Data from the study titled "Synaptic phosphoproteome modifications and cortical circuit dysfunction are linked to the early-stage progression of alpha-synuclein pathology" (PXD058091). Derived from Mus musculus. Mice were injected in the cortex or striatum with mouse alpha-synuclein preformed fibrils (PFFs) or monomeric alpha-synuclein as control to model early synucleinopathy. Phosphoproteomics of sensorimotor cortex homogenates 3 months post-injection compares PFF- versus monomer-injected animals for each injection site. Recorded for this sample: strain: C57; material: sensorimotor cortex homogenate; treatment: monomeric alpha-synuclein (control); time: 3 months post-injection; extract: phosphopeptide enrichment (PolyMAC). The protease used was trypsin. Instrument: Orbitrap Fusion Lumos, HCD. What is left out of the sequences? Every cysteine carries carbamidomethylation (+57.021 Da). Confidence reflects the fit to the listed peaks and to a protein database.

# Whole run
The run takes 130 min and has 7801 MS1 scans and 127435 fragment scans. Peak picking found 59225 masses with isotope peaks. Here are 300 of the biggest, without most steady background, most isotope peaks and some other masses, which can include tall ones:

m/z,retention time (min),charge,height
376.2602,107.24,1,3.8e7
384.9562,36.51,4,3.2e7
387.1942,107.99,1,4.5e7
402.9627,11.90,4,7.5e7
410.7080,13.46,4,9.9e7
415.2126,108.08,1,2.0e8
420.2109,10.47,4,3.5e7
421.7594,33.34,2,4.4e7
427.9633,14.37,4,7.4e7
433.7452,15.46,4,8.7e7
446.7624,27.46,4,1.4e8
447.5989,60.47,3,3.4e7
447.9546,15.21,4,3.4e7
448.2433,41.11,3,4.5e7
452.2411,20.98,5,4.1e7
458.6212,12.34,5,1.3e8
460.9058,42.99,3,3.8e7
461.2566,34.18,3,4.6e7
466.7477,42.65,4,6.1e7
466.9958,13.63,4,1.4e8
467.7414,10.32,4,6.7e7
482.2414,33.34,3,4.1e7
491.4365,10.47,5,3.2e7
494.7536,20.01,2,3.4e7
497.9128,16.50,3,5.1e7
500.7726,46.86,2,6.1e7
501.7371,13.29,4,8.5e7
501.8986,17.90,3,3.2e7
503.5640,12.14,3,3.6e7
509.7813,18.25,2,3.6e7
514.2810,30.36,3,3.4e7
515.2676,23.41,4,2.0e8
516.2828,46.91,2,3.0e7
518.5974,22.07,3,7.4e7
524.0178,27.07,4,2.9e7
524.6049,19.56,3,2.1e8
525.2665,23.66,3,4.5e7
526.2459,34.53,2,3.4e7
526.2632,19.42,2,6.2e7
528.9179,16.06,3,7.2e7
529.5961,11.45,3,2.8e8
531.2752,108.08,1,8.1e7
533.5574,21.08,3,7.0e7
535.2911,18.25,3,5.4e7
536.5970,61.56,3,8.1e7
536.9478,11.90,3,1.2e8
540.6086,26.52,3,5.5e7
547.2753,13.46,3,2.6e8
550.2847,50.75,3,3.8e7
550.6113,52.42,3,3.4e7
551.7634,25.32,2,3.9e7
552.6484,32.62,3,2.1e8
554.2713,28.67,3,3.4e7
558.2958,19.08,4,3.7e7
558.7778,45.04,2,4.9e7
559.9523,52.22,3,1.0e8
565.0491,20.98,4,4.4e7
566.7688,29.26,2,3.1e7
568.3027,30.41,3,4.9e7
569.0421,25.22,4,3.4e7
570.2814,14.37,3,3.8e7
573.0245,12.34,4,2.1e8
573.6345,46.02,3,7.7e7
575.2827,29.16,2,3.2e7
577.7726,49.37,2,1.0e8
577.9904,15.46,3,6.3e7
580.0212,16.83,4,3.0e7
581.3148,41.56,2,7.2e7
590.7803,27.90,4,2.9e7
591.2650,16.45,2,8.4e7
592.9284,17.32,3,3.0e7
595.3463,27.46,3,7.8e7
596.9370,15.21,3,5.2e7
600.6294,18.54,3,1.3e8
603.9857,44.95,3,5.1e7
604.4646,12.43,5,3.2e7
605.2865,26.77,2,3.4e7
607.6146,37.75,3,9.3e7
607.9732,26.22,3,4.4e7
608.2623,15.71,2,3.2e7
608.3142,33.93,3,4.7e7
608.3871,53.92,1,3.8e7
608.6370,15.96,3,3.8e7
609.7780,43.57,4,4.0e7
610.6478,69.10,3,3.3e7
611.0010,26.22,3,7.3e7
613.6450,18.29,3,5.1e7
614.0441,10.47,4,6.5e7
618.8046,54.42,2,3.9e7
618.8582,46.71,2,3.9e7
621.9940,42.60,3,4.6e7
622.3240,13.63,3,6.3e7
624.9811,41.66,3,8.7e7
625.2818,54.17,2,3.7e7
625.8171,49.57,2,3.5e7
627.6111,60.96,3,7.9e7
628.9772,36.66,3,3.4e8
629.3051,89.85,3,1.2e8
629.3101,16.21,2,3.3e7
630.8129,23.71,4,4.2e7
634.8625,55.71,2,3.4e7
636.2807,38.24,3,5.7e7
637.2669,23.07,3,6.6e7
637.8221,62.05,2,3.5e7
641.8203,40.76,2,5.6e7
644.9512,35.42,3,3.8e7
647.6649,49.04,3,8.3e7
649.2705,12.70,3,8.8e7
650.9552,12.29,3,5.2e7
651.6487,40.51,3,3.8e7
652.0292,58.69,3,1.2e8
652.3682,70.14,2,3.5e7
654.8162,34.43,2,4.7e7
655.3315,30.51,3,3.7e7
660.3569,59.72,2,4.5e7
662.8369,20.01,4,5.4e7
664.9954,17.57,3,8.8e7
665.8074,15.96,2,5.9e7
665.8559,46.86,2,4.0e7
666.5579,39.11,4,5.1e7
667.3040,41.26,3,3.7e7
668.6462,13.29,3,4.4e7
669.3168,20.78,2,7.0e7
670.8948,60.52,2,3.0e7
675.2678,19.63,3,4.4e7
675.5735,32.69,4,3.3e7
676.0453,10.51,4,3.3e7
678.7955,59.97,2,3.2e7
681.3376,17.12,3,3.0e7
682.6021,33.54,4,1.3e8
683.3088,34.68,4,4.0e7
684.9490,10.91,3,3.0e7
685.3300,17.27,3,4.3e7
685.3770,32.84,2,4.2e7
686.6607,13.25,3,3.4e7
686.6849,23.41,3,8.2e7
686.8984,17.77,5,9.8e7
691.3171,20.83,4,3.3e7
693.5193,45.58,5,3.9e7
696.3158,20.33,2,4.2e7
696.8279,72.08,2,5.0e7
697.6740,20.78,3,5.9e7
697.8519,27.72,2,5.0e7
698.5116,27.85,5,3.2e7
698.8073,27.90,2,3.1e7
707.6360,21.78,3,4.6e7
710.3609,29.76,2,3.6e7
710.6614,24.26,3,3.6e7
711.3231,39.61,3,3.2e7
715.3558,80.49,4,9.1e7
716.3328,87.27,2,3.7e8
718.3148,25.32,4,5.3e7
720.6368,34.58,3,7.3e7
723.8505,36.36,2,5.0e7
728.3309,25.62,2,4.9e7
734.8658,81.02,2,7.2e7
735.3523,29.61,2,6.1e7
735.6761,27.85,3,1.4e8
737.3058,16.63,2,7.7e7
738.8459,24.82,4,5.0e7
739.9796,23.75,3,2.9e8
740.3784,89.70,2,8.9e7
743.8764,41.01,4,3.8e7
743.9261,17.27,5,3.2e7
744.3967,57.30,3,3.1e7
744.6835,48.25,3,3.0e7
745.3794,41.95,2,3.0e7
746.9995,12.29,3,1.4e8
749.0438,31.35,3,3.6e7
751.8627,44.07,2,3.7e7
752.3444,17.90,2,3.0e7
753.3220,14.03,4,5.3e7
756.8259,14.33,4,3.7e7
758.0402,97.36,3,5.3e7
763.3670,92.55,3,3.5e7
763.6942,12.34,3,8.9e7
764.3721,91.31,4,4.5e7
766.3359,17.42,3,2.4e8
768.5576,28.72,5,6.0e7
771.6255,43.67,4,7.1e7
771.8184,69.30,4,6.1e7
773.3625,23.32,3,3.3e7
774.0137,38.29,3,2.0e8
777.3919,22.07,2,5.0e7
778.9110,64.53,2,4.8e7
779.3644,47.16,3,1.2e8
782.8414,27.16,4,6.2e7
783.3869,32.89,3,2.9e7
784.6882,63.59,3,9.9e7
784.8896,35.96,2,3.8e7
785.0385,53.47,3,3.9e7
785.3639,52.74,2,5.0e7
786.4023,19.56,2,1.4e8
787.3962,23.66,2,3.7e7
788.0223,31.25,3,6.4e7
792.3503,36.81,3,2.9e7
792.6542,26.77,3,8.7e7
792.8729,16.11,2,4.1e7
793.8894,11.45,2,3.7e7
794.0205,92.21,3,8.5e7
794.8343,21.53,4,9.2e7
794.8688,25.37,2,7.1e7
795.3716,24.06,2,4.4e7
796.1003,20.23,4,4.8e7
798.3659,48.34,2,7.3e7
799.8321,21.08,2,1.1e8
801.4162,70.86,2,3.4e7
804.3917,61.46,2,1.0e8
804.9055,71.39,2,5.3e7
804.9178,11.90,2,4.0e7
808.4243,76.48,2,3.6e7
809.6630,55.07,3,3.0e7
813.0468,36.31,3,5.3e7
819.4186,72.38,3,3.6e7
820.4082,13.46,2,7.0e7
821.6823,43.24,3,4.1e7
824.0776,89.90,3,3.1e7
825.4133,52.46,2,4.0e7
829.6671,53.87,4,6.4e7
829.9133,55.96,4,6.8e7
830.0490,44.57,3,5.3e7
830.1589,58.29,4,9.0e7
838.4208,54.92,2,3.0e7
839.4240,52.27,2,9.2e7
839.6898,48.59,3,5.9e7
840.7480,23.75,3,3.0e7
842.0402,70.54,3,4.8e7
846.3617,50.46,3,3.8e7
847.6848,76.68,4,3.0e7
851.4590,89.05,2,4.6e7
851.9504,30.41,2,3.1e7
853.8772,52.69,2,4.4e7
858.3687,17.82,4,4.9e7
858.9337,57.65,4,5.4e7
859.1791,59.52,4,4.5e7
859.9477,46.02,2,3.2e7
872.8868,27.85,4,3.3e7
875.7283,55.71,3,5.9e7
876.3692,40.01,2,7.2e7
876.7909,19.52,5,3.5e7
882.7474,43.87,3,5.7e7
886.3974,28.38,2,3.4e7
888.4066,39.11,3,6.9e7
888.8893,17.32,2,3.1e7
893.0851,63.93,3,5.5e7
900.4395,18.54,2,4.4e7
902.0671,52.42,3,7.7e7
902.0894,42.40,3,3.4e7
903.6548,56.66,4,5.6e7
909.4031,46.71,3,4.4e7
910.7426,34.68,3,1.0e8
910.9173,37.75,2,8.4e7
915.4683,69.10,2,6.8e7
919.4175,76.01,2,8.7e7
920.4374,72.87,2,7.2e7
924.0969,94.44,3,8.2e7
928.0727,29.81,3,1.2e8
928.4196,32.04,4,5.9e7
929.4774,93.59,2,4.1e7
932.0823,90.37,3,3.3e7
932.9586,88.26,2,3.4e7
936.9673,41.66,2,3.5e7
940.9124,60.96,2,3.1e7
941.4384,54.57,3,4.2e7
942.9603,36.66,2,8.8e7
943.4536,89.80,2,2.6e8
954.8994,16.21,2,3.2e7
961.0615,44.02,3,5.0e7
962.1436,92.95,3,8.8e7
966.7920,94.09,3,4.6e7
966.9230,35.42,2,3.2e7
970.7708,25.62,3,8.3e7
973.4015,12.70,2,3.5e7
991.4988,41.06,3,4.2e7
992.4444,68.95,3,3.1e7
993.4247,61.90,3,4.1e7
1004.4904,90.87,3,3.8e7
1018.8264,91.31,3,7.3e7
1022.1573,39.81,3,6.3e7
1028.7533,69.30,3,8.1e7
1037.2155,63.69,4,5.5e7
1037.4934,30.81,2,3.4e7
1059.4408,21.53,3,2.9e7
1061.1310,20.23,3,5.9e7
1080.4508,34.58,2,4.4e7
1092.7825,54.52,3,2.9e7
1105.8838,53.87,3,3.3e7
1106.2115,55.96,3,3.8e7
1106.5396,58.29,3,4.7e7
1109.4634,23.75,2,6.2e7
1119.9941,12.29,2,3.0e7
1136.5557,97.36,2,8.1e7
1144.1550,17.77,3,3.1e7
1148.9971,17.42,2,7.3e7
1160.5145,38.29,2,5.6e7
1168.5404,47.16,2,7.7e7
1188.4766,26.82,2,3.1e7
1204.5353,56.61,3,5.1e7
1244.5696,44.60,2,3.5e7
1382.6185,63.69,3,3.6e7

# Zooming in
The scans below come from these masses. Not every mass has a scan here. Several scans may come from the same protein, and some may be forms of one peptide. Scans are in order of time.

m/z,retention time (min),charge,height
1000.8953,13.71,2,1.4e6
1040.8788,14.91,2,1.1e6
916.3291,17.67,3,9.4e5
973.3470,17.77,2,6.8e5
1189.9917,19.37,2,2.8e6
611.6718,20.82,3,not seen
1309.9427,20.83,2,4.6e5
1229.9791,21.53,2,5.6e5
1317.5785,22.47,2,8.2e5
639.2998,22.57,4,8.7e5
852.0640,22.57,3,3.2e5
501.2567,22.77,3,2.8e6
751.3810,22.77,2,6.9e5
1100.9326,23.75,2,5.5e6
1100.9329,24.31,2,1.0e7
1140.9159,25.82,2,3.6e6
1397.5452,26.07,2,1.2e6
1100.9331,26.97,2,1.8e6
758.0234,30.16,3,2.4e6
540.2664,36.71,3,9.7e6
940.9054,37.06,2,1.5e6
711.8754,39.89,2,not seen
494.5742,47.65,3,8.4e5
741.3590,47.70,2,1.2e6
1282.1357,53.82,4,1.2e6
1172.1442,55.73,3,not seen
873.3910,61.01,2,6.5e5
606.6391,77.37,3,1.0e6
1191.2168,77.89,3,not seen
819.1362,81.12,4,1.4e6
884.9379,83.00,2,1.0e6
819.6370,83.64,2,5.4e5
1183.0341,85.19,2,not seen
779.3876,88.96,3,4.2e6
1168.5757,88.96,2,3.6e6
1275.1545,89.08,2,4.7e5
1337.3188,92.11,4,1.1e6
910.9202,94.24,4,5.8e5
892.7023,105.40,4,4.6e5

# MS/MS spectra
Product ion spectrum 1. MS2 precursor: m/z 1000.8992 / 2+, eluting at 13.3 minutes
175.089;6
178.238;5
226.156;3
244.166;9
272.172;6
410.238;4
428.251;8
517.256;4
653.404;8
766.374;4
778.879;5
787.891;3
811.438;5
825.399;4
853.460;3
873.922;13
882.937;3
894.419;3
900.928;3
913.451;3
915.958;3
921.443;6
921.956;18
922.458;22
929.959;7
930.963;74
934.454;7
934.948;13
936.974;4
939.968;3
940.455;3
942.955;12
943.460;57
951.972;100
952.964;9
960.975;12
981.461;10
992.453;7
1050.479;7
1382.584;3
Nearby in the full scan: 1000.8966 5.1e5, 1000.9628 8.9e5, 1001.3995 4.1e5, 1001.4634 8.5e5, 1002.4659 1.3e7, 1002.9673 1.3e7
Ion assignments: 244.166 y2 | 428.251 y4 | 653.404 y6 | 921.443 y8 | 1382.584 y13 | 226.156 y2-18 | 410.238 y4-18 | 175.089 a2
Sequence: AMGDEDSGDSDTS(+79.97)PKPSPK (confidence 75%) / AMGDEDSGDSDT(+79.97)SPKPSPK (confidence 15%)
Positional isomers that this scan does not fully resolve.

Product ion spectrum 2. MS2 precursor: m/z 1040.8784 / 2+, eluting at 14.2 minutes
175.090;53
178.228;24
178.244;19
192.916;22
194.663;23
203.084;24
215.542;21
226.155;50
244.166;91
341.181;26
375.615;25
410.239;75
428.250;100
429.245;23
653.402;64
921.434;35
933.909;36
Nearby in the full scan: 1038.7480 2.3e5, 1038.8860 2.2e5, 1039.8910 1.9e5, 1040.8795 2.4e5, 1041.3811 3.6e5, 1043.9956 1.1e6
Ion assignments: 244.166 y2 | 428.250 y4 | 653.402 y6 | 921.434 y8 | 203.084 b2 | 226.155 y2-18 | 410.239 y4-18 | 175.090 a2
Sequence: AMGDEDSGDS(+79.97)DTS(+79.97)PKPSPK (confidence 35%) / AMGDEDS(+79.97)GDSDTS(+79.97)PKPSPK (confidence 35%) / AMGDEDSGDSDT(+79.97)S(+79.97)PKPSPK (confidence 5%)
Positional isomers that this scan does not fully resolve.

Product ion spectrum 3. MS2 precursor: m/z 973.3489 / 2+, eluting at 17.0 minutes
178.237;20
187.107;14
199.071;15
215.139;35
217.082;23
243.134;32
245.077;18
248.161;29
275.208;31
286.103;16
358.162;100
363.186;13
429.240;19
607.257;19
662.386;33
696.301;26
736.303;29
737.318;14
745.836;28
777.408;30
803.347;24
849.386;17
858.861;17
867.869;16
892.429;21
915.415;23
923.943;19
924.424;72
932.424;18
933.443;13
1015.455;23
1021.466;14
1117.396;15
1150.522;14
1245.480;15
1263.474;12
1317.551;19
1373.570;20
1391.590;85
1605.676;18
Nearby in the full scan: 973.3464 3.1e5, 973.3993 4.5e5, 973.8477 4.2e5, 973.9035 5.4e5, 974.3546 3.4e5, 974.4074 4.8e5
Ion assignments: 248.161 y2 | 363.186 y3 | 607.257 y5 | 736.303 y6 | 849.386 y7 | 1245.480 y10 | 217.082 b2 | 932.424 y8-98 | 199.071 b2-18 | 286.103 b3-98
Sequence: ESS(+79.97)ESTNTT(+79.97)IEDEDTK (confidence 45%) / ESSES(+79.97)TNTT(+79.97)IEDEDTK (confidence 20%) / ESS(+79.97)ESTNT(+79.97)TIEDEDTK (confidence 10%) / ESSEST(+79.97)NTT(+79.97)IEDEDTK (confidence 5%)
Positional isomers that this scan does not fully resolve.

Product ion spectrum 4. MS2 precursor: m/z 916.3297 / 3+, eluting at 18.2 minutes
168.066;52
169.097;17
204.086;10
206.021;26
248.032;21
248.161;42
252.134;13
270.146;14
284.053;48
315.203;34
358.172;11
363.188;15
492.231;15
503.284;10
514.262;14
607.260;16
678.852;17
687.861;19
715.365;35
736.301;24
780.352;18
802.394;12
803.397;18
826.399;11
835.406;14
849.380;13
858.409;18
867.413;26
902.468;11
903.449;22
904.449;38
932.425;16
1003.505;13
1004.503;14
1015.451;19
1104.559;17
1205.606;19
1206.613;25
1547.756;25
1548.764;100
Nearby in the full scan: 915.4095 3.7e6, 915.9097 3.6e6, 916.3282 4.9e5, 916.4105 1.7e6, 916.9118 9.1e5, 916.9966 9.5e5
Ion assignments: 248.161 y2 | 363.188 y3 | 492.231 y4 | 607.260 y5 | 736.301 y6 | 849.380 y7 | 358.172 b3 | 514.262 b5 | 932.425 y8-98
Sequence: KNDGVKESS(+79.97)ES(+79.97)T(+79.97)NTT(+79.97)IEDEDTK (confidence 15%) / KNDGVKES(+79.97)SES(+79.97)T(+79.97)NTT(+79.97)IEDEDTK (confidence 15%) / KNDGVKES(+79.97)S(+79.97)ES(+79.97)TNTT(+79.97)IEDEDTK (confidence 15%) / KNDGVKES(+79.97)S(+79.97)EST(+79.97)NTT(+79.97)IEDEDTK (confidence 10%)
Positional isomers that this scan does not fully resolve.

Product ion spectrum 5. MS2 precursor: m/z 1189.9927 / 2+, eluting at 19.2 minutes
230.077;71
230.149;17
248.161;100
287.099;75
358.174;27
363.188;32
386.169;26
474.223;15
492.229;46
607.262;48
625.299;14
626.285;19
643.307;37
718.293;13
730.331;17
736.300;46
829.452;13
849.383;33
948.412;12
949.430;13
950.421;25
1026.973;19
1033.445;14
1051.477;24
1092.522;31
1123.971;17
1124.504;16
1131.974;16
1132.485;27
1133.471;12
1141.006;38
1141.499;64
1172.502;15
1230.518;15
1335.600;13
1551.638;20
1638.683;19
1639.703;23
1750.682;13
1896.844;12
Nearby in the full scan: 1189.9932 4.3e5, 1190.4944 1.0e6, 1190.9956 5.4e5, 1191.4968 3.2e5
Ion assignments: 248.161 y2 | 363.188 y3 | 492.229 y4 | 607.262 y5 | 736.300 y6 | 849.383 y7 | 950.421 y8 | 1051.477 y9 | 230.077 b2 | 287.099 b3 | 386.169 b4 | 643.307 b6 | 730.331 b7 | 1033.445 b10 | 230.149 y2-18 | 474.223 y4-18 | 718.293 y6-18 | 1335.600 y12-98 | 1638.683 y15-98 | 948.412 y17-98^2 | 1123.971 y20-18^2 | 625.299 b6-18 | 626.285 b6-17 | 1230.518 b12-98 | 358.174 a4 | 1141.006 parent-98^2 | 1141.499 parent-98^2 13C
Sequence: NDGVKESSEST(+79.97)NTTIEDEDTK (confidence 70%) / NDGVKESSES(+79.97)TNTTIEDEDTK (confidence 15%) / NDGVKESS(+79.97)ESTNTTIEDEDTK (confidence 5%)
Positional isomers that this scan does not fully resolve.

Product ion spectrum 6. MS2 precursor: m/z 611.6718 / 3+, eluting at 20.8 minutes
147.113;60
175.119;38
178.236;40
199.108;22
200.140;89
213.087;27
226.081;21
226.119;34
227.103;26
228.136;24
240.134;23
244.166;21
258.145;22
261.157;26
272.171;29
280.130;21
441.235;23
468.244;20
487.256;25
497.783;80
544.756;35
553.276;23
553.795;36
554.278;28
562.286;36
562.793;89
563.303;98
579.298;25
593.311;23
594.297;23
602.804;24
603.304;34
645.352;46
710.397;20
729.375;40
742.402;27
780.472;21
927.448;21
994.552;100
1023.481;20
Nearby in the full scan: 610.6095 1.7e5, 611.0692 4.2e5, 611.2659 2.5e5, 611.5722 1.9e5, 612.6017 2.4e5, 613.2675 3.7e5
Ion assignments: 175.119 y1 | 272.171 y2 | 441.235 y7^2 | 994.552 y8 | 497.783 y8^2 | 562.286 y9^2 | 213.087 b2 | 710.397 b7
Sequence: DPLAILSEISKS(+79.97)VKPR (confidence 55%) / DPLAILSEIS(+79.97)KSVKPR (confidence 30%)
Positional isomers that this scan does not fully resolve.

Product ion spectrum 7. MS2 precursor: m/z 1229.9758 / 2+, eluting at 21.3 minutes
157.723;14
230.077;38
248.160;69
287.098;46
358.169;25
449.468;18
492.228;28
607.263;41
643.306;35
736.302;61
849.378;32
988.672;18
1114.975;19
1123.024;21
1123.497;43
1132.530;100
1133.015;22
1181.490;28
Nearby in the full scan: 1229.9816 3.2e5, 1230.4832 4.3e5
Ion assignments: 248.160 y2 | 492.228 y4 | 607.263 y5 | 736.302 y6 | 849.378 y7 | 230.077 b2 | 287.098 b3 | 643.306 b6
Sequence: NDGVKES(+79.97)SES(+79.97)TNTTIEDEDTK (confidence 15%) / NDGVKESS(+79.97)ES(+79.97)TNTTIEDEDTK (confidence 15%) / NDGVKES(+79.97)S(+79.97)ESTNTTIEDEDTK (confidence 15%) / NDGVKESS(+79.97)EST(+79.97)NTTIEDEDTK (confidence 10%)
Positional isomers that this scan does not fully resolve.

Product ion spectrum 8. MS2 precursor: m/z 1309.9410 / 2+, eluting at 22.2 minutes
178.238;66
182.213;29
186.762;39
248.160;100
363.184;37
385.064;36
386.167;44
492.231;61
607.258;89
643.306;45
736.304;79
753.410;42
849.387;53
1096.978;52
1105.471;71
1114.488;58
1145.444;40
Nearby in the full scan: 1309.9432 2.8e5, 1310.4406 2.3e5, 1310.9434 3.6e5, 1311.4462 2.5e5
Ion assignments: 248.160 y2 | 363.184 y3 | 492.231 y4 | 607.258 y5 | 736.304 y6 | 849.387 y7 | 386.167 b4 | 643.306 b6
Sequence: NDGVKES(+79.97)S(+79.97)ES(+79.97)T(+79.97)NTTIEDEDTK (confidence 25%) / NDGVKES(+79.97)S(+79.97)ES(+79.97)TNT(+79.97)TIEDEDTK (confidence 10%) / NDGVKES(+79.97)S(+79.97)ES(+79.97)TNTT(+79.97)IEDEDTK (confidence 10%) / NDGVKESS(+79.97)ES(+79.97)T(+79.97)NT(+79.97)TIEDEDTK (confidence 5%)
Positional isomers that this scan does not fully resolve.

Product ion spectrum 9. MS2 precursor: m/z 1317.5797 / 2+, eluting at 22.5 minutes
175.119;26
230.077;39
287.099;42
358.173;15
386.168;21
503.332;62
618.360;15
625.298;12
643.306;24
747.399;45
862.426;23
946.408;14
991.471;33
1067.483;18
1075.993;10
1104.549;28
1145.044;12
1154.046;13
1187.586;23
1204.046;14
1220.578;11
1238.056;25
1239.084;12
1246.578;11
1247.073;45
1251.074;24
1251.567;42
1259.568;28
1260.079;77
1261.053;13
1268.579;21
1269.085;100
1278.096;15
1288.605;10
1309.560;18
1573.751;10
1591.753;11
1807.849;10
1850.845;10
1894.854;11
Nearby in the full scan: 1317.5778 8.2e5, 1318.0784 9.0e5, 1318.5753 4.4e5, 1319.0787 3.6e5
Ion assignments: 175.119 y1 | 503.332 y4 | 618.360 y5 | 747.399 y6 | 862.426 y7 | 991.471 y8 | 1104.549 y9 | 230.077 b2 | 287.099 b3 | 386.168 b4 | 643.306 b6 | 946.408 b9 | 1187.586 y10-98 | 1154.046 y21-98^2 | 625.298 b6-18 | 358.173 a4 | 1268.579 parent-98^2
Sequence: NDGVKESSESTNTT(+79.97)IEDEDTKVR (confidence 50%) / NDGVKESSES(+79.97)TNTTIEDEDTKVR (confidence 20%) / NDGVKESSEST(+79.97)NTTIEDEDTKVR (confidence 10%) / NDGVKESSESTNT(+79.97)TIEDEDTKVR (confidence 10%)
Positional isomers that this scan does not fully resolve.

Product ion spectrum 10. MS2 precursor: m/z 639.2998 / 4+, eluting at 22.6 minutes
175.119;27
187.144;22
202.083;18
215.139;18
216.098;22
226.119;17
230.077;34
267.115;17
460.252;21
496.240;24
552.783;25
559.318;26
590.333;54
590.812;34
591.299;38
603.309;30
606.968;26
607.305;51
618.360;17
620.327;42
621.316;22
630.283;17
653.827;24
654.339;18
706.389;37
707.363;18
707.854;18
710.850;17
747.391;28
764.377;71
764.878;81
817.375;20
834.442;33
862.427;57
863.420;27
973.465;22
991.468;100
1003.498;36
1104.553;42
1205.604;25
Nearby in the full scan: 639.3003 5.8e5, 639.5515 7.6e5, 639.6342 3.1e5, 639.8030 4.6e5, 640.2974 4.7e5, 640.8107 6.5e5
Ion assignments: 175.119 y1 | 618.360 y5 | 747.391 y6 | 862.427 y7 | 991.468 y8 | 496.240 y8^2 | 1104.553 y9 | 552.783 y9^2 | 1205.604 y10 | 603.309 y10^2 | 653.827 y11^2 | 710.850 y12^2 | 230.077 b2 | 817.375 b8 | 973.465 y8-18 | 202.083 a2 | 187.144 TI-28 internal | 215.139 TI internal | 216.098 TN internal
Sequence: NDGVKESSESTNTTIEDEDTKVR (confidence 99%)

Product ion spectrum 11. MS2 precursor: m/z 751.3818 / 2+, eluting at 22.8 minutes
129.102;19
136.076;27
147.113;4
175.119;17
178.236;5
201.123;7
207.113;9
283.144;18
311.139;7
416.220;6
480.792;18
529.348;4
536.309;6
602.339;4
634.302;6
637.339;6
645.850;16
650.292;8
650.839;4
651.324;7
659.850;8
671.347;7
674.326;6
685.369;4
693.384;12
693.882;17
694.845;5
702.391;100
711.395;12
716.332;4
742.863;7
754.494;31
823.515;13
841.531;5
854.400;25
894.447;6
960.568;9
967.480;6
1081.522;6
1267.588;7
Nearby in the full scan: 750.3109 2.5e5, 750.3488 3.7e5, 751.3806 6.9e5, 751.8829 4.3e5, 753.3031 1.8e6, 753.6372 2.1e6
Ion assignments: 175.119 y1 | 529.348 y4 | 754.494 y6 | 651.324 y10^2 | 694.845 y11^2 | 201.123 b2 | 823.515 y7-98 | 960.568 y8-98 | 480.792 y8-98^2 | 602.339 y10-98^2 | 645.850 y11-98^2 | 650.292 b6-98 | 702.391 parent-98^2 | 742.863 parent-17^2
Sequence: ISNEHS(+79.97)PKLQIR (confidence 99%)
Probably co-isolated: AYGENIGYSEKDR/2 at m/z 751.35, with 854.400 y7 | 967.480 y8 | 1081.522 y9 | 1267.588 y11

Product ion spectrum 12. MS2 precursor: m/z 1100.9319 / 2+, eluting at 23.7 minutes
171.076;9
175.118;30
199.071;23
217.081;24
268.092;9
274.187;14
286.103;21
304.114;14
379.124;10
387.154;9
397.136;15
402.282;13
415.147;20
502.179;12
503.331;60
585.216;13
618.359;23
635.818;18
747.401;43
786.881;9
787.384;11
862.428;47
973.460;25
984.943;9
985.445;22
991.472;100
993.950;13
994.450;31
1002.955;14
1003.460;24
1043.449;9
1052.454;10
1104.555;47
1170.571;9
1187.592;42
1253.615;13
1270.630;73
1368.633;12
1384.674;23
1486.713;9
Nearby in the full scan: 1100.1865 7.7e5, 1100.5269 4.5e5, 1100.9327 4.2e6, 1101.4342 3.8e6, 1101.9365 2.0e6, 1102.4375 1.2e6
Ion assignments: 175.118 y1 | 274.187 y2 | 402.282 y3 | 503.331 y4 | 618.359 y5 | 747.401 y6 | 862.428 y7 | 991.472 y8 | 1104.555 y9 | 217.081 b2 | 304.114 b3 | 973.460 y8-18 | 1187.592 y10-98 | 199.071 b2-18 | 286.103 b3-18 | 415.147 b4-18 | 502.179 b5-98
Sequence: ESSES(+79.97)TNTT(+79.97)IEDEDTKVR (confidence 45%) / ESSEST(+79.97)NTT(+79.97)IEDEDTKVR (confidence 35%) / ESSESTNT(+79.97)T(+79.97)IEDEDTKVR (confidence 5%)
Positional isomers that this scan does not fully resolve.

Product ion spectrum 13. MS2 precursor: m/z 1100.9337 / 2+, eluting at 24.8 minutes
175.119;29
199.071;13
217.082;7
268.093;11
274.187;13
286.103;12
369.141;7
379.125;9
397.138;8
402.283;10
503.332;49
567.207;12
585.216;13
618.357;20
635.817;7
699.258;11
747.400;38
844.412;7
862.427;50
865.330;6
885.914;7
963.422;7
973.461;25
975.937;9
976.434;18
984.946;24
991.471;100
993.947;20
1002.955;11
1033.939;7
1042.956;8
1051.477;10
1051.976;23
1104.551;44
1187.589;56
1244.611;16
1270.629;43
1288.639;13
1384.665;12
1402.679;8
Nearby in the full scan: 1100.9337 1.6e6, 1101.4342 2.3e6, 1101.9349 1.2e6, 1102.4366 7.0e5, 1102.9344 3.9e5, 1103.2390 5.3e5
Against scan 10, the neutral mass is about 353.32 Da lighter. The peaks in common include scan 10's y1, y5, y6, y7, y8 and y9.
Ion assignments: 175.119 y1 | 274.187 y2 | 402.283 y3 | 503.332 y4 | 618.357 y5 | 747.400 y6 | 862.427 y7 | 991.471 y8 | 1104.551 y9 | 217.082 b2 | 844.412 y7-18 | 973.461 y8-18 | 1187.589 y10-98 | 1288.639 y11-98 | 1402.679 y12-98 | 199.071 b2-18 | 286.103 b3-98
Sequence: ESS(+79.97)ESTNTT(+79.97)IEDEDTKVR (confidence 50%) / ESSES(+79.97)TNTT(+79.97)IEDEDTKVR (confidence 25%) / ESSEST(+79.97)NTT(+79.97)IEDEDTKVR (confidence 10%) / ES(+79.97)SESTNTT(+79.97)IEDEDTKVR (confidence 5%)
Positional isomers that this scan does not fully resolve.

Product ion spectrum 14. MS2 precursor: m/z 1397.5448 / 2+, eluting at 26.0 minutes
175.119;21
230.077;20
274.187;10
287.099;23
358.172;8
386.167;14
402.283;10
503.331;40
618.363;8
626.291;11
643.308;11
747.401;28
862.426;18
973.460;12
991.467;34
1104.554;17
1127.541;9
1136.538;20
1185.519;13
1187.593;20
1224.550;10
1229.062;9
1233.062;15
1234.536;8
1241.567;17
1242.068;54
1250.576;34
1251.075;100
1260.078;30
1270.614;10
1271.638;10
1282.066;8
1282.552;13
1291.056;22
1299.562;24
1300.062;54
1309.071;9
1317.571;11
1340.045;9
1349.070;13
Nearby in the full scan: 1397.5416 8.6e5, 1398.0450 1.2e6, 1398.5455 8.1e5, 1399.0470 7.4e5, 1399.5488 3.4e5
Ion assignments: 175.119 y1 | 274.187 y2 | 402.283 y3 | 503.331 y4 | 618.363 y5 | 747.401 y6 | 862.426 y7 | 991.467 y8 | 1104.554 y9 | 230.077 b2 | 287.099 b3 | 386.167 b4 | 643.308 b6 | 973.460 y8-18 | 1187.593 y10-98 | 358.172 a4
Sequence: NDGVKES(+79.97)S(+79.97)ESTNTT(+79.97)IEDEDTKVR (confidence 10%) / NDGVKES(+79.97)SES(+79.97)TNTT(+79.97)IEDEDTKVR (confidence 10%) / NDGVKESS(+79.97)ES(+79.97)TNTT(+79.97)IEDEDTKVR (confidence 10%) / NDGVKESS(+79.97)EST(+79.97)NTT(+79.97)IEDEDTKVR (confidence 5%)
Positional isomers that this scan does not fully resolve.

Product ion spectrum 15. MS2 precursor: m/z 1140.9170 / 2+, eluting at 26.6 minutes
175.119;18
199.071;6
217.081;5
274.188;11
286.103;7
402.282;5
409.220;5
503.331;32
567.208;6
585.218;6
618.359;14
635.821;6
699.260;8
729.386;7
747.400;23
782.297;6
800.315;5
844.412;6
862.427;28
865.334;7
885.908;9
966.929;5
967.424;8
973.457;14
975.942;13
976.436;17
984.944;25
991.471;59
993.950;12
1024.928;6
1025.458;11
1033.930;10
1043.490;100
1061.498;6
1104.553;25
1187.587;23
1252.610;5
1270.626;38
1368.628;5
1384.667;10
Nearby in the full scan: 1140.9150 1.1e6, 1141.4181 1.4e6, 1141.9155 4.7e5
Ion assignments: 175.119 y1 | 274.188 y2 | 402.282 y3 | 503.331 y4 | 618.359 y5 | 747.400 y6 | 862.427 y7 | 991.471 y8 | 1104.553 y9 | 217.081 b2 | 729.386 y6-18 | 844.412 y7-18 | 973.457 y8-18 | 1187.587 y10-98 | 199.071 b2-18 | 286.103 b3-98
Sequence: ESS(+79.97)ES(+79.97)TNTT(+79.97)IEDEDTKVR (confidence 25%) / ESS(+79.97)EST(+79.97)NTT(+79.97)IEDEDTKVR (confidence 15%) / ESSES(+79.97)T(+79.97)NTT(+79.97)IEDEDTKVR (confidence 10%) / ESS(+79.97)ESTNT(+79.97)T(+79.97)IEDEDTKVR (confidence 10%)
Positional isomers that this scan does not fully resolve.

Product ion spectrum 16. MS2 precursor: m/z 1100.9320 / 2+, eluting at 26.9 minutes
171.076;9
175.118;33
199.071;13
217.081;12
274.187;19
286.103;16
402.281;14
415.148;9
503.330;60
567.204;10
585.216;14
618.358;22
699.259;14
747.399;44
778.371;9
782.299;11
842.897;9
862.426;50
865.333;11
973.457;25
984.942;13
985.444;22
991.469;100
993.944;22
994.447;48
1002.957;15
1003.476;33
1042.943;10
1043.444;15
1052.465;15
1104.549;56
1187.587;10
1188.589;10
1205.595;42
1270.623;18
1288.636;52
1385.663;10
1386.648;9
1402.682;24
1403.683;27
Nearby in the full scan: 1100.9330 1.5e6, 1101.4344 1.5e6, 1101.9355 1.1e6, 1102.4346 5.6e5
Ion assignments: 175.118 y1 | 274.187 y2 | 402.281 y3 | 503.330 y4 | 618.358 y5 | 747.399 y6 | 862.426 y7 | 991.469 y8 | 1104.549 y9 | 1205.595 y10 | 217.081 b2 | 973.457 y8-18 | 1187.587 y10-18 | 1288.636 y11-98 | 1402.682 y12-98 | 199.071 b2-18 | 286.103 b3-18 | 415.148 b4-18 | 1188.589 y10-18 13C | 1403.683 y12-98 13C
Sequence: ESSES(+79.97)TNT(+79.97)TIEDEDTKVR (confidence 35%) / ESS(+79.97)ESTNT(+79.97)TIEDEDTKVR (confidence 30%) / ESS(+79.97)ESTNTT(+79.97)IEDEDTKVR (confidence 5%) / ESSES(+79.97)TNTT(+79.97)IEDEDTKVR (confidence 5%)
Positional isomers that this scan does not fully resolve.

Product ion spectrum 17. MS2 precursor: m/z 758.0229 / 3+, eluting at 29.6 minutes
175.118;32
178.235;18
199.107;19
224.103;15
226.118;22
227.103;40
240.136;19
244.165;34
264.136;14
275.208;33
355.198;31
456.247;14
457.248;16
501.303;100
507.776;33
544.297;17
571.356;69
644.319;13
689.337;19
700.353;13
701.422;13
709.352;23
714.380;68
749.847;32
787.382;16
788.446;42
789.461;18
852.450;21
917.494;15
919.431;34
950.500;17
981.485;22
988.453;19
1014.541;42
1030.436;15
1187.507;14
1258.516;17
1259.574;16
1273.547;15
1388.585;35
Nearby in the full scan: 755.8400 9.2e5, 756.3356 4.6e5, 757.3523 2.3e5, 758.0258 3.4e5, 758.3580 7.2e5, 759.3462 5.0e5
Ion assignments: 275.208 y2 | 501.303 y4 | 701.422 y6 | 788.446 y7 | 917.494 y8 | 1014.541 y9 | 507.776 y9^2 | 1258.516 b12 | 355.198 PEK internal
Sequence: ATS(+79.97)PPHLDGTSNPESTVPEKK (confidence 55%) / AT(+79.97)SPPHLDGTSNPESTVPEKK (confidence 20%) / ATSPPHLDGTS(+79.97)NPESTVPEKK (confidence 5%) / ATSPPHLDGT(+79.97)SNPESTVPEKK (confidence 5%)
Positional isomers that this scan does not fully resolve.

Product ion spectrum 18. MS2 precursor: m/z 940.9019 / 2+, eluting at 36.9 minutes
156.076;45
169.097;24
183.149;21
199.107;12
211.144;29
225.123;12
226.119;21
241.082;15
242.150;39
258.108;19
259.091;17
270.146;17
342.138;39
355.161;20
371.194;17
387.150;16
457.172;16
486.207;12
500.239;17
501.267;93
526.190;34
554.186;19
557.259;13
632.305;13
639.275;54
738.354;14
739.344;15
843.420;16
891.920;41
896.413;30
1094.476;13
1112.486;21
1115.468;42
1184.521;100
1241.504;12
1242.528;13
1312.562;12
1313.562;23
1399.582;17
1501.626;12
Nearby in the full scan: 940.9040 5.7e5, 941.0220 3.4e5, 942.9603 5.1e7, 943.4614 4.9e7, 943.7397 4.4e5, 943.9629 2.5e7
Ion assignments: 501.267 y4 | 632.305 y5 | 242.150 b2 | 371.194 b3 | 500.239 b4 | 1184.521 y10-98 | 225.123 b2-17 | 891.920 parent-98^2 | 355.161 PQE internal | 387.150 QEE internal
Sequence: LQEEVPS(+79.97)EEQMPQEK (confidence 90%)

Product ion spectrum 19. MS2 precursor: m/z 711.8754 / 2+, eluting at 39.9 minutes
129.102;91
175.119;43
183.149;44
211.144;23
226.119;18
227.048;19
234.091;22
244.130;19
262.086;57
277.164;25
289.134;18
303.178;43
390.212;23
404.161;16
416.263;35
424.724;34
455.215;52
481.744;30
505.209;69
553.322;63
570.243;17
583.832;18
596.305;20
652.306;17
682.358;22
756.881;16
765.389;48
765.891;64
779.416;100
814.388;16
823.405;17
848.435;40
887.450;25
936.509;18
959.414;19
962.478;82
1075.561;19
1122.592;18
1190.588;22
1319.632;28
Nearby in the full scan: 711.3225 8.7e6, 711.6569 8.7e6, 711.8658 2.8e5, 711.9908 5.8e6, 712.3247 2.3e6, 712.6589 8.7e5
Ion assignments: 175.119 y1 | 596.305 y4 | 936.509 y7 | 1122.592 y8
Sequence: DGKWQIVHFHR (confidence 90%)

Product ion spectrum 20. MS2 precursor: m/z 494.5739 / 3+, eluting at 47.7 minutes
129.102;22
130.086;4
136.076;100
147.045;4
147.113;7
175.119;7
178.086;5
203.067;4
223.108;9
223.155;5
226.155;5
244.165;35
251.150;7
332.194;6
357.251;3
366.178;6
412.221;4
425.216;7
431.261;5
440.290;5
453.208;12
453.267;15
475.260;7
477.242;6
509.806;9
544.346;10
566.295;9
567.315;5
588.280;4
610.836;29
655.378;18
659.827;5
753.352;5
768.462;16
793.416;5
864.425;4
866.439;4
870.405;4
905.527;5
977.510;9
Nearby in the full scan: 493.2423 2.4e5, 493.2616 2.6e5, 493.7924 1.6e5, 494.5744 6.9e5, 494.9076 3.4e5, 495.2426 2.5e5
Ion assignments: 147.113 y1 | 244.165 y2 | 357.251 y3 | 753.352 y6 | 866.439 y7 | 659.827 y11^2 | 129.102 y1-18 | 130.086 y1-17 | 226.155 y2-18 | 440.290 y4-98 | 655.378 y6-98 | 768.462 y7-98 | 425.216 y7-17^2 | 905.527 y8-98 | 453.267 y8-98^2 | 509.806 y9-98^2 | 567.315 y10-98^2 | 610.836 y11-98^2 | 223.108 a2 | 203.067 SD internal | 223.155 LH-28 internal | 251.150 LH internal | 366.178 DLH internal | 453.208 SDLH internal | 136.076 immonium Y
Sequence: YSDLHISQT(+79.97)LPK (confidence 85%) / YSDLHIS(+79.97)QTLPK (confidence 15%)
Positional isomers that this scan does not fully resolve.

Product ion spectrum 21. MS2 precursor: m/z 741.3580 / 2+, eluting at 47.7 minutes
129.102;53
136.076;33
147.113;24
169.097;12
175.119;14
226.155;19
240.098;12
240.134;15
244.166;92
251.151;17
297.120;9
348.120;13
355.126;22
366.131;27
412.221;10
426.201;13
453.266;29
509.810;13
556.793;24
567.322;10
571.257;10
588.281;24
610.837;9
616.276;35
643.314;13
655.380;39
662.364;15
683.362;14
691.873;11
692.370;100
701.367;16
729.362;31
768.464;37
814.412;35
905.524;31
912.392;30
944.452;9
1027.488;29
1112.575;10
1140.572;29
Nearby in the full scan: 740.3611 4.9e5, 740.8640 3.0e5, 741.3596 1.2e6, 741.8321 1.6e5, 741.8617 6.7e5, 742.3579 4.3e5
Ion assignments: 147.113 y1 | 244.166 y2 | 366.131 b3 | 616.276 b5 | 729.362 b6 | 944.452 b8 | 129.102 y1-18 | 226.155 y2-18 | 655.380 y6-98 | 768.464 y7-98 | 905.524 y8-98 | 453.266 y8-98^2 | 509.810 y9-98^2 | 567.322 y10-98^2 | 610.837 y11-98^2 | 348.120 b3-18 | 1027.488 b9-98 | 1140.572 b10-98 | 588.281 a5 | 701.367 a6 | 692.370 parent-98^2 | 251.151 LH internal | 136.076 immonium Y
Sequence: YSDLHISQT(+79.97)LPK (confidence 90%) / YSDLHIS(+79.97)QTLPK (confidence 10%)
Positional isomers that this scan does not fully resolve.

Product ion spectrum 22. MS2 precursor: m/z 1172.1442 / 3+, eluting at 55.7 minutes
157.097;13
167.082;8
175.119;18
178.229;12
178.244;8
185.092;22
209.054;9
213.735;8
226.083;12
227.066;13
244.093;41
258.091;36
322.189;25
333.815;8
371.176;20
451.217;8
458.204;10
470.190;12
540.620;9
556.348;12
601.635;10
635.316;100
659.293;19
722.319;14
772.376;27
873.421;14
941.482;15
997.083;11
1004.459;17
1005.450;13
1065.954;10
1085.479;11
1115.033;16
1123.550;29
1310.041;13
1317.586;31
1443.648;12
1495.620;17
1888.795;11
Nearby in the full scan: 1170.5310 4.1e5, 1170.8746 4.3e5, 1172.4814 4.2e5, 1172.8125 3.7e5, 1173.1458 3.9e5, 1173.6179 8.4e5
Ion assignments: 175.119 y1 | 322.189 y2 | 635.316 y5 | 772.376 y6 | 873.421 y7 | 1004.459 y8 | 1317.586 y11 | 659.293 y11^2 | 244.093 b2 | 1443.648 y13-98 | 722.319 y13-98^2 | 1310.041 y25-98^2 | 226.083 b2-18 | 227.066 b2-17 | 157.097 GV internal | 167.082 PS-18 internal | 185.092 PS internal | 258.091 PC internal | 371.176 PCL internal | 458.204 SPCL internal
Sequence: DQPSPCLSSAEDSGVEEGQGS(+79.97)PSEMTHPSEFR (confidence 90%)

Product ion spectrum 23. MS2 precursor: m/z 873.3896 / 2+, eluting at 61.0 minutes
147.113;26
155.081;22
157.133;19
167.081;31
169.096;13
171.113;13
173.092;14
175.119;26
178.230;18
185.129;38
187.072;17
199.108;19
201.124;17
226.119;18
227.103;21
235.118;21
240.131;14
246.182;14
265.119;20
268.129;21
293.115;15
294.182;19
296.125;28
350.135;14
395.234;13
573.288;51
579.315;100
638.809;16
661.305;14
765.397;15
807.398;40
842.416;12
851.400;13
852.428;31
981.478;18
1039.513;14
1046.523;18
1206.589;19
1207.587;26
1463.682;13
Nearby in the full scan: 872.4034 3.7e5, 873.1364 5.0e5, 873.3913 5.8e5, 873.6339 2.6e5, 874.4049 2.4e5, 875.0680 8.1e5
Ion assignments: 147.113 y1 | 294.182 y2 | 395.234 y3 | 579.315 y5 | 765.397 y6 | 852.428 y7 | 1206.589 y10 | 185.129 b2 | 1463.682 y13-98 | 157.133 a2 | 1207.587 y10 13C
Sequence: LATSS(+79.97)PEQSWPSTFK (confidence 70%) / LATS(+79.97)SPEQSWPSTFK (confidence 15%) / LAT(+79.97)SSPEQSWPSTFK (confidence 5%)
Positional isomers that this scan does not fully resolve.

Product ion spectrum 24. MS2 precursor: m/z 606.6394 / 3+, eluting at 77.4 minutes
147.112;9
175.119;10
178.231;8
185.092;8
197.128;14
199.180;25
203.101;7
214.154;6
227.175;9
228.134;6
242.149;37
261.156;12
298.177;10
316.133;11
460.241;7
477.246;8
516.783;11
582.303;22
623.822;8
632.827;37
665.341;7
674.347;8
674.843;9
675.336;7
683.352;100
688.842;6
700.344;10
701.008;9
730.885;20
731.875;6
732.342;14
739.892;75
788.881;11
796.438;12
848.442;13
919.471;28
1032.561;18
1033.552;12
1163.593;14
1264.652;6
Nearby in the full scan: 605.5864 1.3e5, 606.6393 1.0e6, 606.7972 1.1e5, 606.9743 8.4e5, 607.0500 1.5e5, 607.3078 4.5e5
Ion assignments: 147.112 y1 | 261.156 y3 | 732.342 y13^2 | 788.881 y14^2 | 242.149 b3 | 477.246 y5-98 | 848.442 y8-98 | 919.471 y9-98 | 460.241 y9-98^2 | 1032.561 y10-98 | 516.783 y10-98^2 | 1163.593 y11-98 | 582.303 y11-98^2 | 1264.652 y12-98 | 632.827 y12-98^2 | 683.352 y13-98^2 | 739.892 y14-98^2 | 796.438 y15-98^2 | 214.154 a3 | 185.092 TT-18 internal | 199.180 IL-28 internal | 203.101 TT internal | 227.175 IL internal
Sequence: GAILTTMLATRNFS(+79.97)GGK (confidence 90%) / GAILTTMLAT(+79.97)RNFSGGK (confidence 5%)
Positional isomers that this scan does not fully resolve.

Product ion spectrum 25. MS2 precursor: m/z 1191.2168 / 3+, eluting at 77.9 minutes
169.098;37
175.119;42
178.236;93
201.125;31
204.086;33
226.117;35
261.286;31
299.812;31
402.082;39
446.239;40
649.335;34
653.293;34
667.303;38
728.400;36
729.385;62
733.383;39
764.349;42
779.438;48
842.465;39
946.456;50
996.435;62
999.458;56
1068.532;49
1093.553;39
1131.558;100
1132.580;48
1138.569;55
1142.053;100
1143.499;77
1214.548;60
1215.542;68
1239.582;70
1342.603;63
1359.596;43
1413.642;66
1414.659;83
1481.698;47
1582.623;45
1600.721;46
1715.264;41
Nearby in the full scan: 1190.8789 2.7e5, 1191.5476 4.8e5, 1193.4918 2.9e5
Ion assignments: 175.119 y1 | 667.303 y7 | 996.435 y11 | 1143.499 y12 | 1214.548 y13 | 1342.603 y14 | 1413.642 y15 | 201.125 b2 | 1093.553 b11-98 | 1215.542 y13 13C
Sequence: SLAPESVQTT(+79.97)PPAPSAQQTWAQAFGGSQGSSSSSR via the M+1 peak (confidence 40%) / SLAPES(+79.97)VQTTPPAPSAQQTWAQAFGGSQGSSSSSR via the M+1 peak (confidence 30%) / SLAPESVQT(+79.97)TPPAPSAQQTWAQAFGGSQGSSSSSR via the M+1 peak (confidence 10%)
Positional isomers that this scan does not fully resolve.

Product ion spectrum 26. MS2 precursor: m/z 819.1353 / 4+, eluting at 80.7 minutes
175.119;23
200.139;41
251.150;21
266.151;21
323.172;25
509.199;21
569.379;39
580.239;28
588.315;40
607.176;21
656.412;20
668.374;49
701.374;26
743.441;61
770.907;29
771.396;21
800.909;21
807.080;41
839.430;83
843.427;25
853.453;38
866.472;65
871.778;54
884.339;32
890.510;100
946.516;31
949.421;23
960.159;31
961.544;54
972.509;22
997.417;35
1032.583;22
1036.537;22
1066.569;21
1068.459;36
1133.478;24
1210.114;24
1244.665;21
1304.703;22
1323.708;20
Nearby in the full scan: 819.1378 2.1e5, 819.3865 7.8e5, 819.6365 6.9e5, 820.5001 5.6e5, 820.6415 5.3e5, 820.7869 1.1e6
Ion assignments: 175.119 y1 | 668.374 y6 | 866.472 y8
Sequence: S(+79.97)PGAFDMSGVGGSLAESVGSPPPAATPTPTPPTR (confidence 20%) / SPGAFDMSGVGGSLAESVGS(+79.97)PPPAATPTPTPPTR (confidence 15%) / SPGAFDMSGVGGS(+79.97)LAESVGSPPPAATPTPTPPTR (confidence 5%) / SPGAFDMSGVGGSLAES(+79.97)VGSPPPAATPTPTPPTR (confidence 5%)
Positional isomers that this scan does not fully resolve.

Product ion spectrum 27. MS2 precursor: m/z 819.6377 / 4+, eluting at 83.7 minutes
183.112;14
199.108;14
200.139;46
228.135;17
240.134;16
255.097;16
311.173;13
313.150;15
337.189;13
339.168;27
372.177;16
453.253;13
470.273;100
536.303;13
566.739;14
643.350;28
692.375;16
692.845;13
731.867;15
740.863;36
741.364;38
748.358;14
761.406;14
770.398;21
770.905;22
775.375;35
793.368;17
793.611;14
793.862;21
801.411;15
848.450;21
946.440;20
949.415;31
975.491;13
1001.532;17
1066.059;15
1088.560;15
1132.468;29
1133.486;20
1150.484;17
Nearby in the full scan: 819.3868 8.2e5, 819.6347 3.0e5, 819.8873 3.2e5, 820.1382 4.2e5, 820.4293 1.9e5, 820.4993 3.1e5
Ion assignments: 470.273 y4 | 946.440 y8 | 740.863 y14^2 | 313.150 b4 | 949.415 b10 | 1150.484 b13 | 643.350 y13-98^2 | 775.375 y15-18^2 | 1132.468 b13-18 | 199.108 TP internal | 240.134 PAA internal | 337.189 PPAA internal | 339.168 GSPP internal | 741.364 y14^2 13C
Sequence: SPGAFDMSGVGGSLAESVGSPPPAATPT(+79.97)PTPPTR via the M+2 peak (confidence 45%) / SPGAFDMSGVGGSLAESVGSPPPAATPTPT(+79.97)PPTR via the M+2 peak (confidence 15%)
Positional isomers that this scan does not fully resolve.

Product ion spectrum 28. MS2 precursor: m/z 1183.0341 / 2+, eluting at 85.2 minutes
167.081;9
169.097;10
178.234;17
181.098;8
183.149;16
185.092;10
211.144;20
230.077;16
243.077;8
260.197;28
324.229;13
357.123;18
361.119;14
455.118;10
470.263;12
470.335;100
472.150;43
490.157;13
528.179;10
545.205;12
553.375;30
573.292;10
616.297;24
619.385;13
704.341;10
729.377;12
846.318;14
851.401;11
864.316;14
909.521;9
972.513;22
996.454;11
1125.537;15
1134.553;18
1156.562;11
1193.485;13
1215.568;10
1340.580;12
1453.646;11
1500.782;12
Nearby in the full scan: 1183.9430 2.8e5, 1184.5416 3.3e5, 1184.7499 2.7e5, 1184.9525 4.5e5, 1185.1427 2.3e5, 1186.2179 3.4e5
Ion assignments: 260.197 y2 | 470.335 y4 | 490.157 b4 | 864.316 b7 | 1193.485 b10 | 1453.646 b12 | 553.375 y5-98 | 243.077 b2-18 | 357.123 b3-18 | 472.150 b4-18 | 846.318 b7-18 | 183.149 PL-28 internal | 211.144 PL internal | 230.077 ND internal | 324.229 PLL internal | 361.119 MND internal
Sequence: EMNDMKDTEVFICTT(+79.97)PLLK (confidence 85%) / EMNDMKDTEVFICT(+79.97)TPLLK (confidence 5%)
Positional isomers that this scan does not fully resolve.

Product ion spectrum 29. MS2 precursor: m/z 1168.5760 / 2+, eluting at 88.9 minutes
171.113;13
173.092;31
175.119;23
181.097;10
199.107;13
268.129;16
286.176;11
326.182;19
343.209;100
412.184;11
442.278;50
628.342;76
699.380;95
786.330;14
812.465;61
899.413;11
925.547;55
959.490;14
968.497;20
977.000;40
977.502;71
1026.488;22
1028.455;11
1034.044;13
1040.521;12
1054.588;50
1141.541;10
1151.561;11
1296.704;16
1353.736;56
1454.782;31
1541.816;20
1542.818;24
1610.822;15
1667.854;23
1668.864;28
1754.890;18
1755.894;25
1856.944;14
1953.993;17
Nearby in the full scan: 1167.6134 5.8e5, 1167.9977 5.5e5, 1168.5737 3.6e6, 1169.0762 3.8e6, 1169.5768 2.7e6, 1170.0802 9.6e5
Ion assignments: 175.119 y1 | 343.209 y3 | 442.278 y4 | 699.380 y7 | 812.465 y8 | 925.547 y9 | 1054.588 y10 | 1296.704 y12 | 1353.736 y13 | 1454.782 y14 | 1541.816 y15 | 173.092 b2 | 286.176 b3 | 326.182 y3-17 | 1754.890 y18-98 | 977.000 y20-98^2 | 1610.822 b17-98 | 1667.854 b18-98 | 171.113 PT-28 internal | 181.097 PT-18 internal | 199.107 PT internal | 977.502 y20-98^2 13C | 1542.818 y15 13C | 1668.864 b18-98 13C | 1755.894 y18-98 13C
Sequence: TALPTSGS(+79.97)STGELELLAGEVPAR (confidence 90%) / TALPTS(+79.97)GSSTGELELLAGEVPAR (confidence 5%)
Positional isomers that this scan does not fully resolve.

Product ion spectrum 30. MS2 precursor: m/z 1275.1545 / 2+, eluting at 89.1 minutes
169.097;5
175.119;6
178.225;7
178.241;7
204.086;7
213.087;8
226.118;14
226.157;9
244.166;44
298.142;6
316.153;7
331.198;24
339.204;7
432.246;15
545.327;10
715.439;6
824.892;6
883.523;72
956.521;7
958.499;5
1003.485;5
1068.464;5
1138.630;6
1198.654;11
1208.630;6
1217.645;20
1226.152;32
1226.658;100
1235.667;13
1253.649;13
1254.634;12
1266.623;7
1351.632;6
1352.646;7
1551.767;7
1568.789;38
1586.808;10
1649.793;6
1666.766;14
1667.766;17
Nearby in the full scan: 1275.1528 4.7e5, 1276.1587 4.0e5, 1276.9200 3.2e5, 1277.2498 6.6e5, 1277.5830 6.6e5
Ion assignments: 244.166 y2 | 331.198 y3 | 432.246 y4 | 545.327 y5 | 715.439 y7 | 883.523 y9 | 1198.654 y12 | 956.521 b9 | 1351.632 b12 | 1551.767 b14 | 1666.766 b15 | 226.157 y2-18 | 1138.630 b11-98 | 1253.649 b12-98 | 1568.789 b15-98 | 824.892 b15-18^2 | 1226.152 parent-98^2 | 1266.623 parent-17^2 | 169.097 PA internal | 213.087 DP internal | 226.118 PAG internal | 298.142 VSE-18 internal | 316.153 VSE internal | 339.204 PAGL internal | 1352.646 b12 13C | 1667.766 b15 13C
Sequence: AVSEVSINRS(+79.97)LDSLDPAGLLTSPK (confidence 65%) / AVS(+79.97)EVSINRSLDSLDPAGLLTSPK (confidence 15%) / AVSEVS(+79.97)INRSLDSLDPAGLLTSPK (confidence 5%)
Positional isomers that this scan does not fully resolve.

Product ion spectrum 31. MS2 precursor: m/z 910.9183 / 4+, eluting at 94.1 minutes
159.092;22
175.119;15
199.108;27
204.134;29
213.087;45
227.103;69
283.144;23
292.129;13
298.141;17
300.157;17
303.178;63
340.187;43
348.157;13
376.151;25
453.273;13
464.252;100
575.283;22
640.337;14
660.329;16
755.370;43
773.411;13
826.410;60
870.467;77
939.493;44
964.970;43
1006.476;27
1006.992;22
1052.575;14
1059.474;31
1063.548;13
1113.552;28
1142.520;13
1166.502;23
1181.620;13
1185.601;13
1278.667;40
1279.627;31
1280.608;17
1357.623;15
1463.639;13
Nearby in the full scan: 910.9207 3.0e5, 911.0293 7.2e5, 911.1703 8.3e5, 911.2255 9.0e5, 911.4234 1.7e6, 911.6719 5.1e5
Ion assignments: 175.119 y1 | 303.178 y2 | 660.329 y5 | 773.411 y6 | 870.467 y7 | 1185.601 y10 | 964.970 y16^2 | 1113.552 y19-98^2 | 283.144 a2 | 340.187 PLE internal | 453.273 PLEL internal
Sequence: YFDDEFTAQSITIT(+79.97)PPDRYDSLDPLELDQR (confidence 85%)

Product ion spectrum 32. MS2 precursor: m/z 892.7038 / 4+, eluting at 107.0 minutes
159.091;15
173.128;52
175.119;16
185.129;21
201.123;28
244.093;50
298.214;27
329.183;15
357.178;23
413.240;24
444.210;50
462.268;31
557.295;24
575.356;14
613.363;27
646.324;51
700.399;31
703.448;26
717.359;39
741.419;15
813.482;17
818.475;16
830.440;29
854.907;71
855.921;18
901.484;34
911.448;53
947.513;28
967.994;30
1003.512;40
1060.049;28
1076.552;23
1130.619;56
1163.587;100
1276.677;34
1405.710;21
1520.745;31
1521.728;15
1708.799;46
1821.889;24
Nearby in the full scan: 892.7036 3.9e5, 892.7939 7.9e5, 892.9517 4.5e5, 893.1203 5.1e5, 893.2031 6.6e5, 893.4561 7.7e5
Ion assignments: 175.119 y1 | 613.363 y5 | 700.399 y6 | 813.482 y7 | 1130.619 y10 | 185.129 b2 | 557.295 y10-17^2 | 159.091 immonium W
Sequence: LADFGLAIEVEGEQQAWFGFAGTPGYLSPEVLR (confidence 60%)
Probably co-isolated: SLQDIIAILGMDELSEEDKLTVSR/3 at m/z 892.47, with 201.123 b2 | 329.183 b3 | 444.210 b4 | 462.268 y4 | 703.448 y6 | 741.419 b7 | 818.475 y7 | 947.513 y8 | 1076.552 y9 | 1163.587 y10 | 1276.677 y11 | 1405.710 y12 | 1520.745 y13 | 1708.799 y15 | 1821.889 y16

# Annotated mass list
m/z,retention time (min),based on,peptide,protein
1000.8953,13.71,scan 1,AMGDEDSGDSDTS(+79.97)PKPSPK (site uncertain),Dlgap1
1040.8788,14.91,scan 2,AMGDEDSGDS(+79.97)DTS(+79.97)PKPSPK (only a guess),"Dlgap1, if the peptide is right"
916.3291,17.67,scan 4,KNDGVKESS(+79.97)ES(+79.97)T(+79.97)NTT(+79.97)IEDEDTK (only a guess),"Camk2a, if the peptide is right"
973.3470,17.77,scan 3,ESS(+79.97)ESTNTT(+79.97)IEDEDTK (only a guess),"Camk2a, if the peptide is right"
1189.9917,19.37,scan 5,NDGVKESSEST(+79.97)NTTIEDEDTK (site uncertain),Camk2a
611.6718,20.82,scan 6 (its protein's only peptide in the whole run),DPLAILSEISKS(+79.97)VKPR (site uncertain),Trip10 (rests on one peptide)
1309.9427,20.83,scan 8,NDGVKES(+79.97)S(+79.97)ES(+79.97)T(+79.97)NTTIEDEDTK (only a guess),"Camk2a, if the peptide is right"
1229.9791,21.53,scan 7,NDGVKES(+79.97)SES(+79.97)TNTTIEDEDTK (only a guess),"Camk2a, if the peptide is right"
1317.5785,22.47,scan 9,NDGVKESSESTNTT(+79.97)IEDEDTKVR (site uncertain),Camk2a
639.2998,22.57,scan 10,NDGVKESSESTNTTIEDEDTKVR,Camk2a
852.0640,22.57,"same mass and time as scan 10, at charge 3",NDGVKESSESTNTTIEDEDTKVR,Camk2a
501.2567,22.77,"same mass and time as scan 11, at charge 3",ISNEHS(+79.97)PKLQIR,Dlgap1
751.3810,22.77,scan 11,ISNEHS(+79.97)PKLQIR,Dlgap1
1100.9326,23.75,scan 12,ESSES(+79.97)TNTT(+79.97)IEDEDTKVR (site uncertain),Camk2a
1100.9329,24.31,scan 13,ESS(+79.97)ESTNTT(+79.97)IEDEDTKVR (site uncertain),Camk2a
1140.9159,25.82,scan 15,ESS(+79.97)ES(+79.97)TNTT(+79.97)IEDEDTKVR (only a guess),"Camk2a, if the peptide is right"
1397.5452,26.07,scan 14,NDGVKES(+79.97)S(+79.97)ESTNTT(+79.97)IEDEDTKVR (only a guess),"Camk2a, if the peptide is right"
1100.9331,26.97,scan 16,ESSES(+79.97)TNT(+79.97)TIEDEDTKVR (only a guess),"Camk2a, if the peptide is right"
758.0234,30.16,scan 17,ATS(+79.97)PPHLDGTSNPESTVPEKK (site uncertain),Pml
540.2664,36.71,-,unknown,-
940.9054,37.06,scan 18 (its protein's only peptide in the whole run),LQEEVPS(+79.97)EEQMPQEK,Golm1 (rests on one peptide)
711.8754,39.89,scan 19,DGKWQIVHFHR,Camk2a
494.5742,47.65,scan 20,YSDLHISQT(+79.97)LPK (site uncertain),Ksr2
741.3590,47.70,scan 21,YSDLHISQT(+79.97)LPK (site uncertain),Ksr2
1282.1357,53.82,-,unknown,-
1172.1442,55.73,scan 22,DQPSPCLSSAEDSGVEEGQGS(+79.97)PSEMTHPSEFR,Plekhm2
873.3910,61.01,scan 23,LATSS(+79.97)PEQSWPSTFK (site uncertain),Pml
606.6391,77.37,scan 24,GAILTTMLATRNFS(+79.97)GGK (site uncertain),Camk2a
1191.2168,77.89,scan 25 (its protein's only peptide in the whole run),SLAPESVQTT(+79.97)PPAPSAQQTWAQAFGGSQGSSSSSR via the M+1 peak (only a guess),"Bltp3a, if the peptide is right (rests on one peptide)"
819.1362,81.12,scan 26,S(+79.97)PGAFDMSGVGGSLAESVGSPPPAATPTPTPPTR (only a guess),"Epn1, if the peptide is right"
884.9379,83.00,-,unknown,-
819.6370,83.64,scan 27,SPGAFDMSGVGGSLAESVGSPPPAATPT(+79.97)PTPPTR via the M+2 peak (only a guess),"Epn1, if the peptide is right"
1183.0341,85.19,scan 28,EMNDMKDTEVFICTT(+79.97)PLLK (site uncertain),Nt5c
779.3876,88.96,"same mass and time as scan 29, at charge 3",TALPTSGS(+79.97)STGELELLAGEVPAR (site uncertain),Epn1
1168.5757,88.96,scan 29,TALPTSGS(+79.97)STGELELLAGEVPAR (site uncertain),Epn1
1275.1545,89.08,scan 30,AVSEVSINRS(+79.97)LDSLDPAGLLTSPK (site uncertain),Dlgap1
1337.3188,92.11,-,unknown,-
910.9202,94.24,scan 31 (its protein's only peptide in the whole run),YFDDEFTAQSITIT(+79.97)PPDRYDSLDPLELDQR,Akt2 (rests on one peptide)
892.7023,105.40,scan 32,LADFGLAIEVEGEQQAWFGFAGTPGYLSPEVLR (uncertain),"Camk2a, if the peptide is right"

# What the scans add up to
- Scans 1, 11 and 30: 3 peptides of Disks large-associated protein 1 (Dlgap1, Q9D415). These scans cover residues 356-374, 398-409 and 416-439 of its 992 residues. Scan 2 may belong here too.
- Scans 5, 9, 10, 12, 13, 19 and 24: 5 peptides of Calcium/calmodulin-dependent protein kinase type II subunit alpha (Camk2a, P11798). These scans cover residues 301-317, 324-346 and 459-469 of its 478 residues. Scans 3, 4, 7, 8, 14, 15, 16 and 32 may belong here too.
- Scans 17 and 23: 2 peptides of Protein PML (Pml, Q60953). These scans cover residues 511-546 of its 885 residues.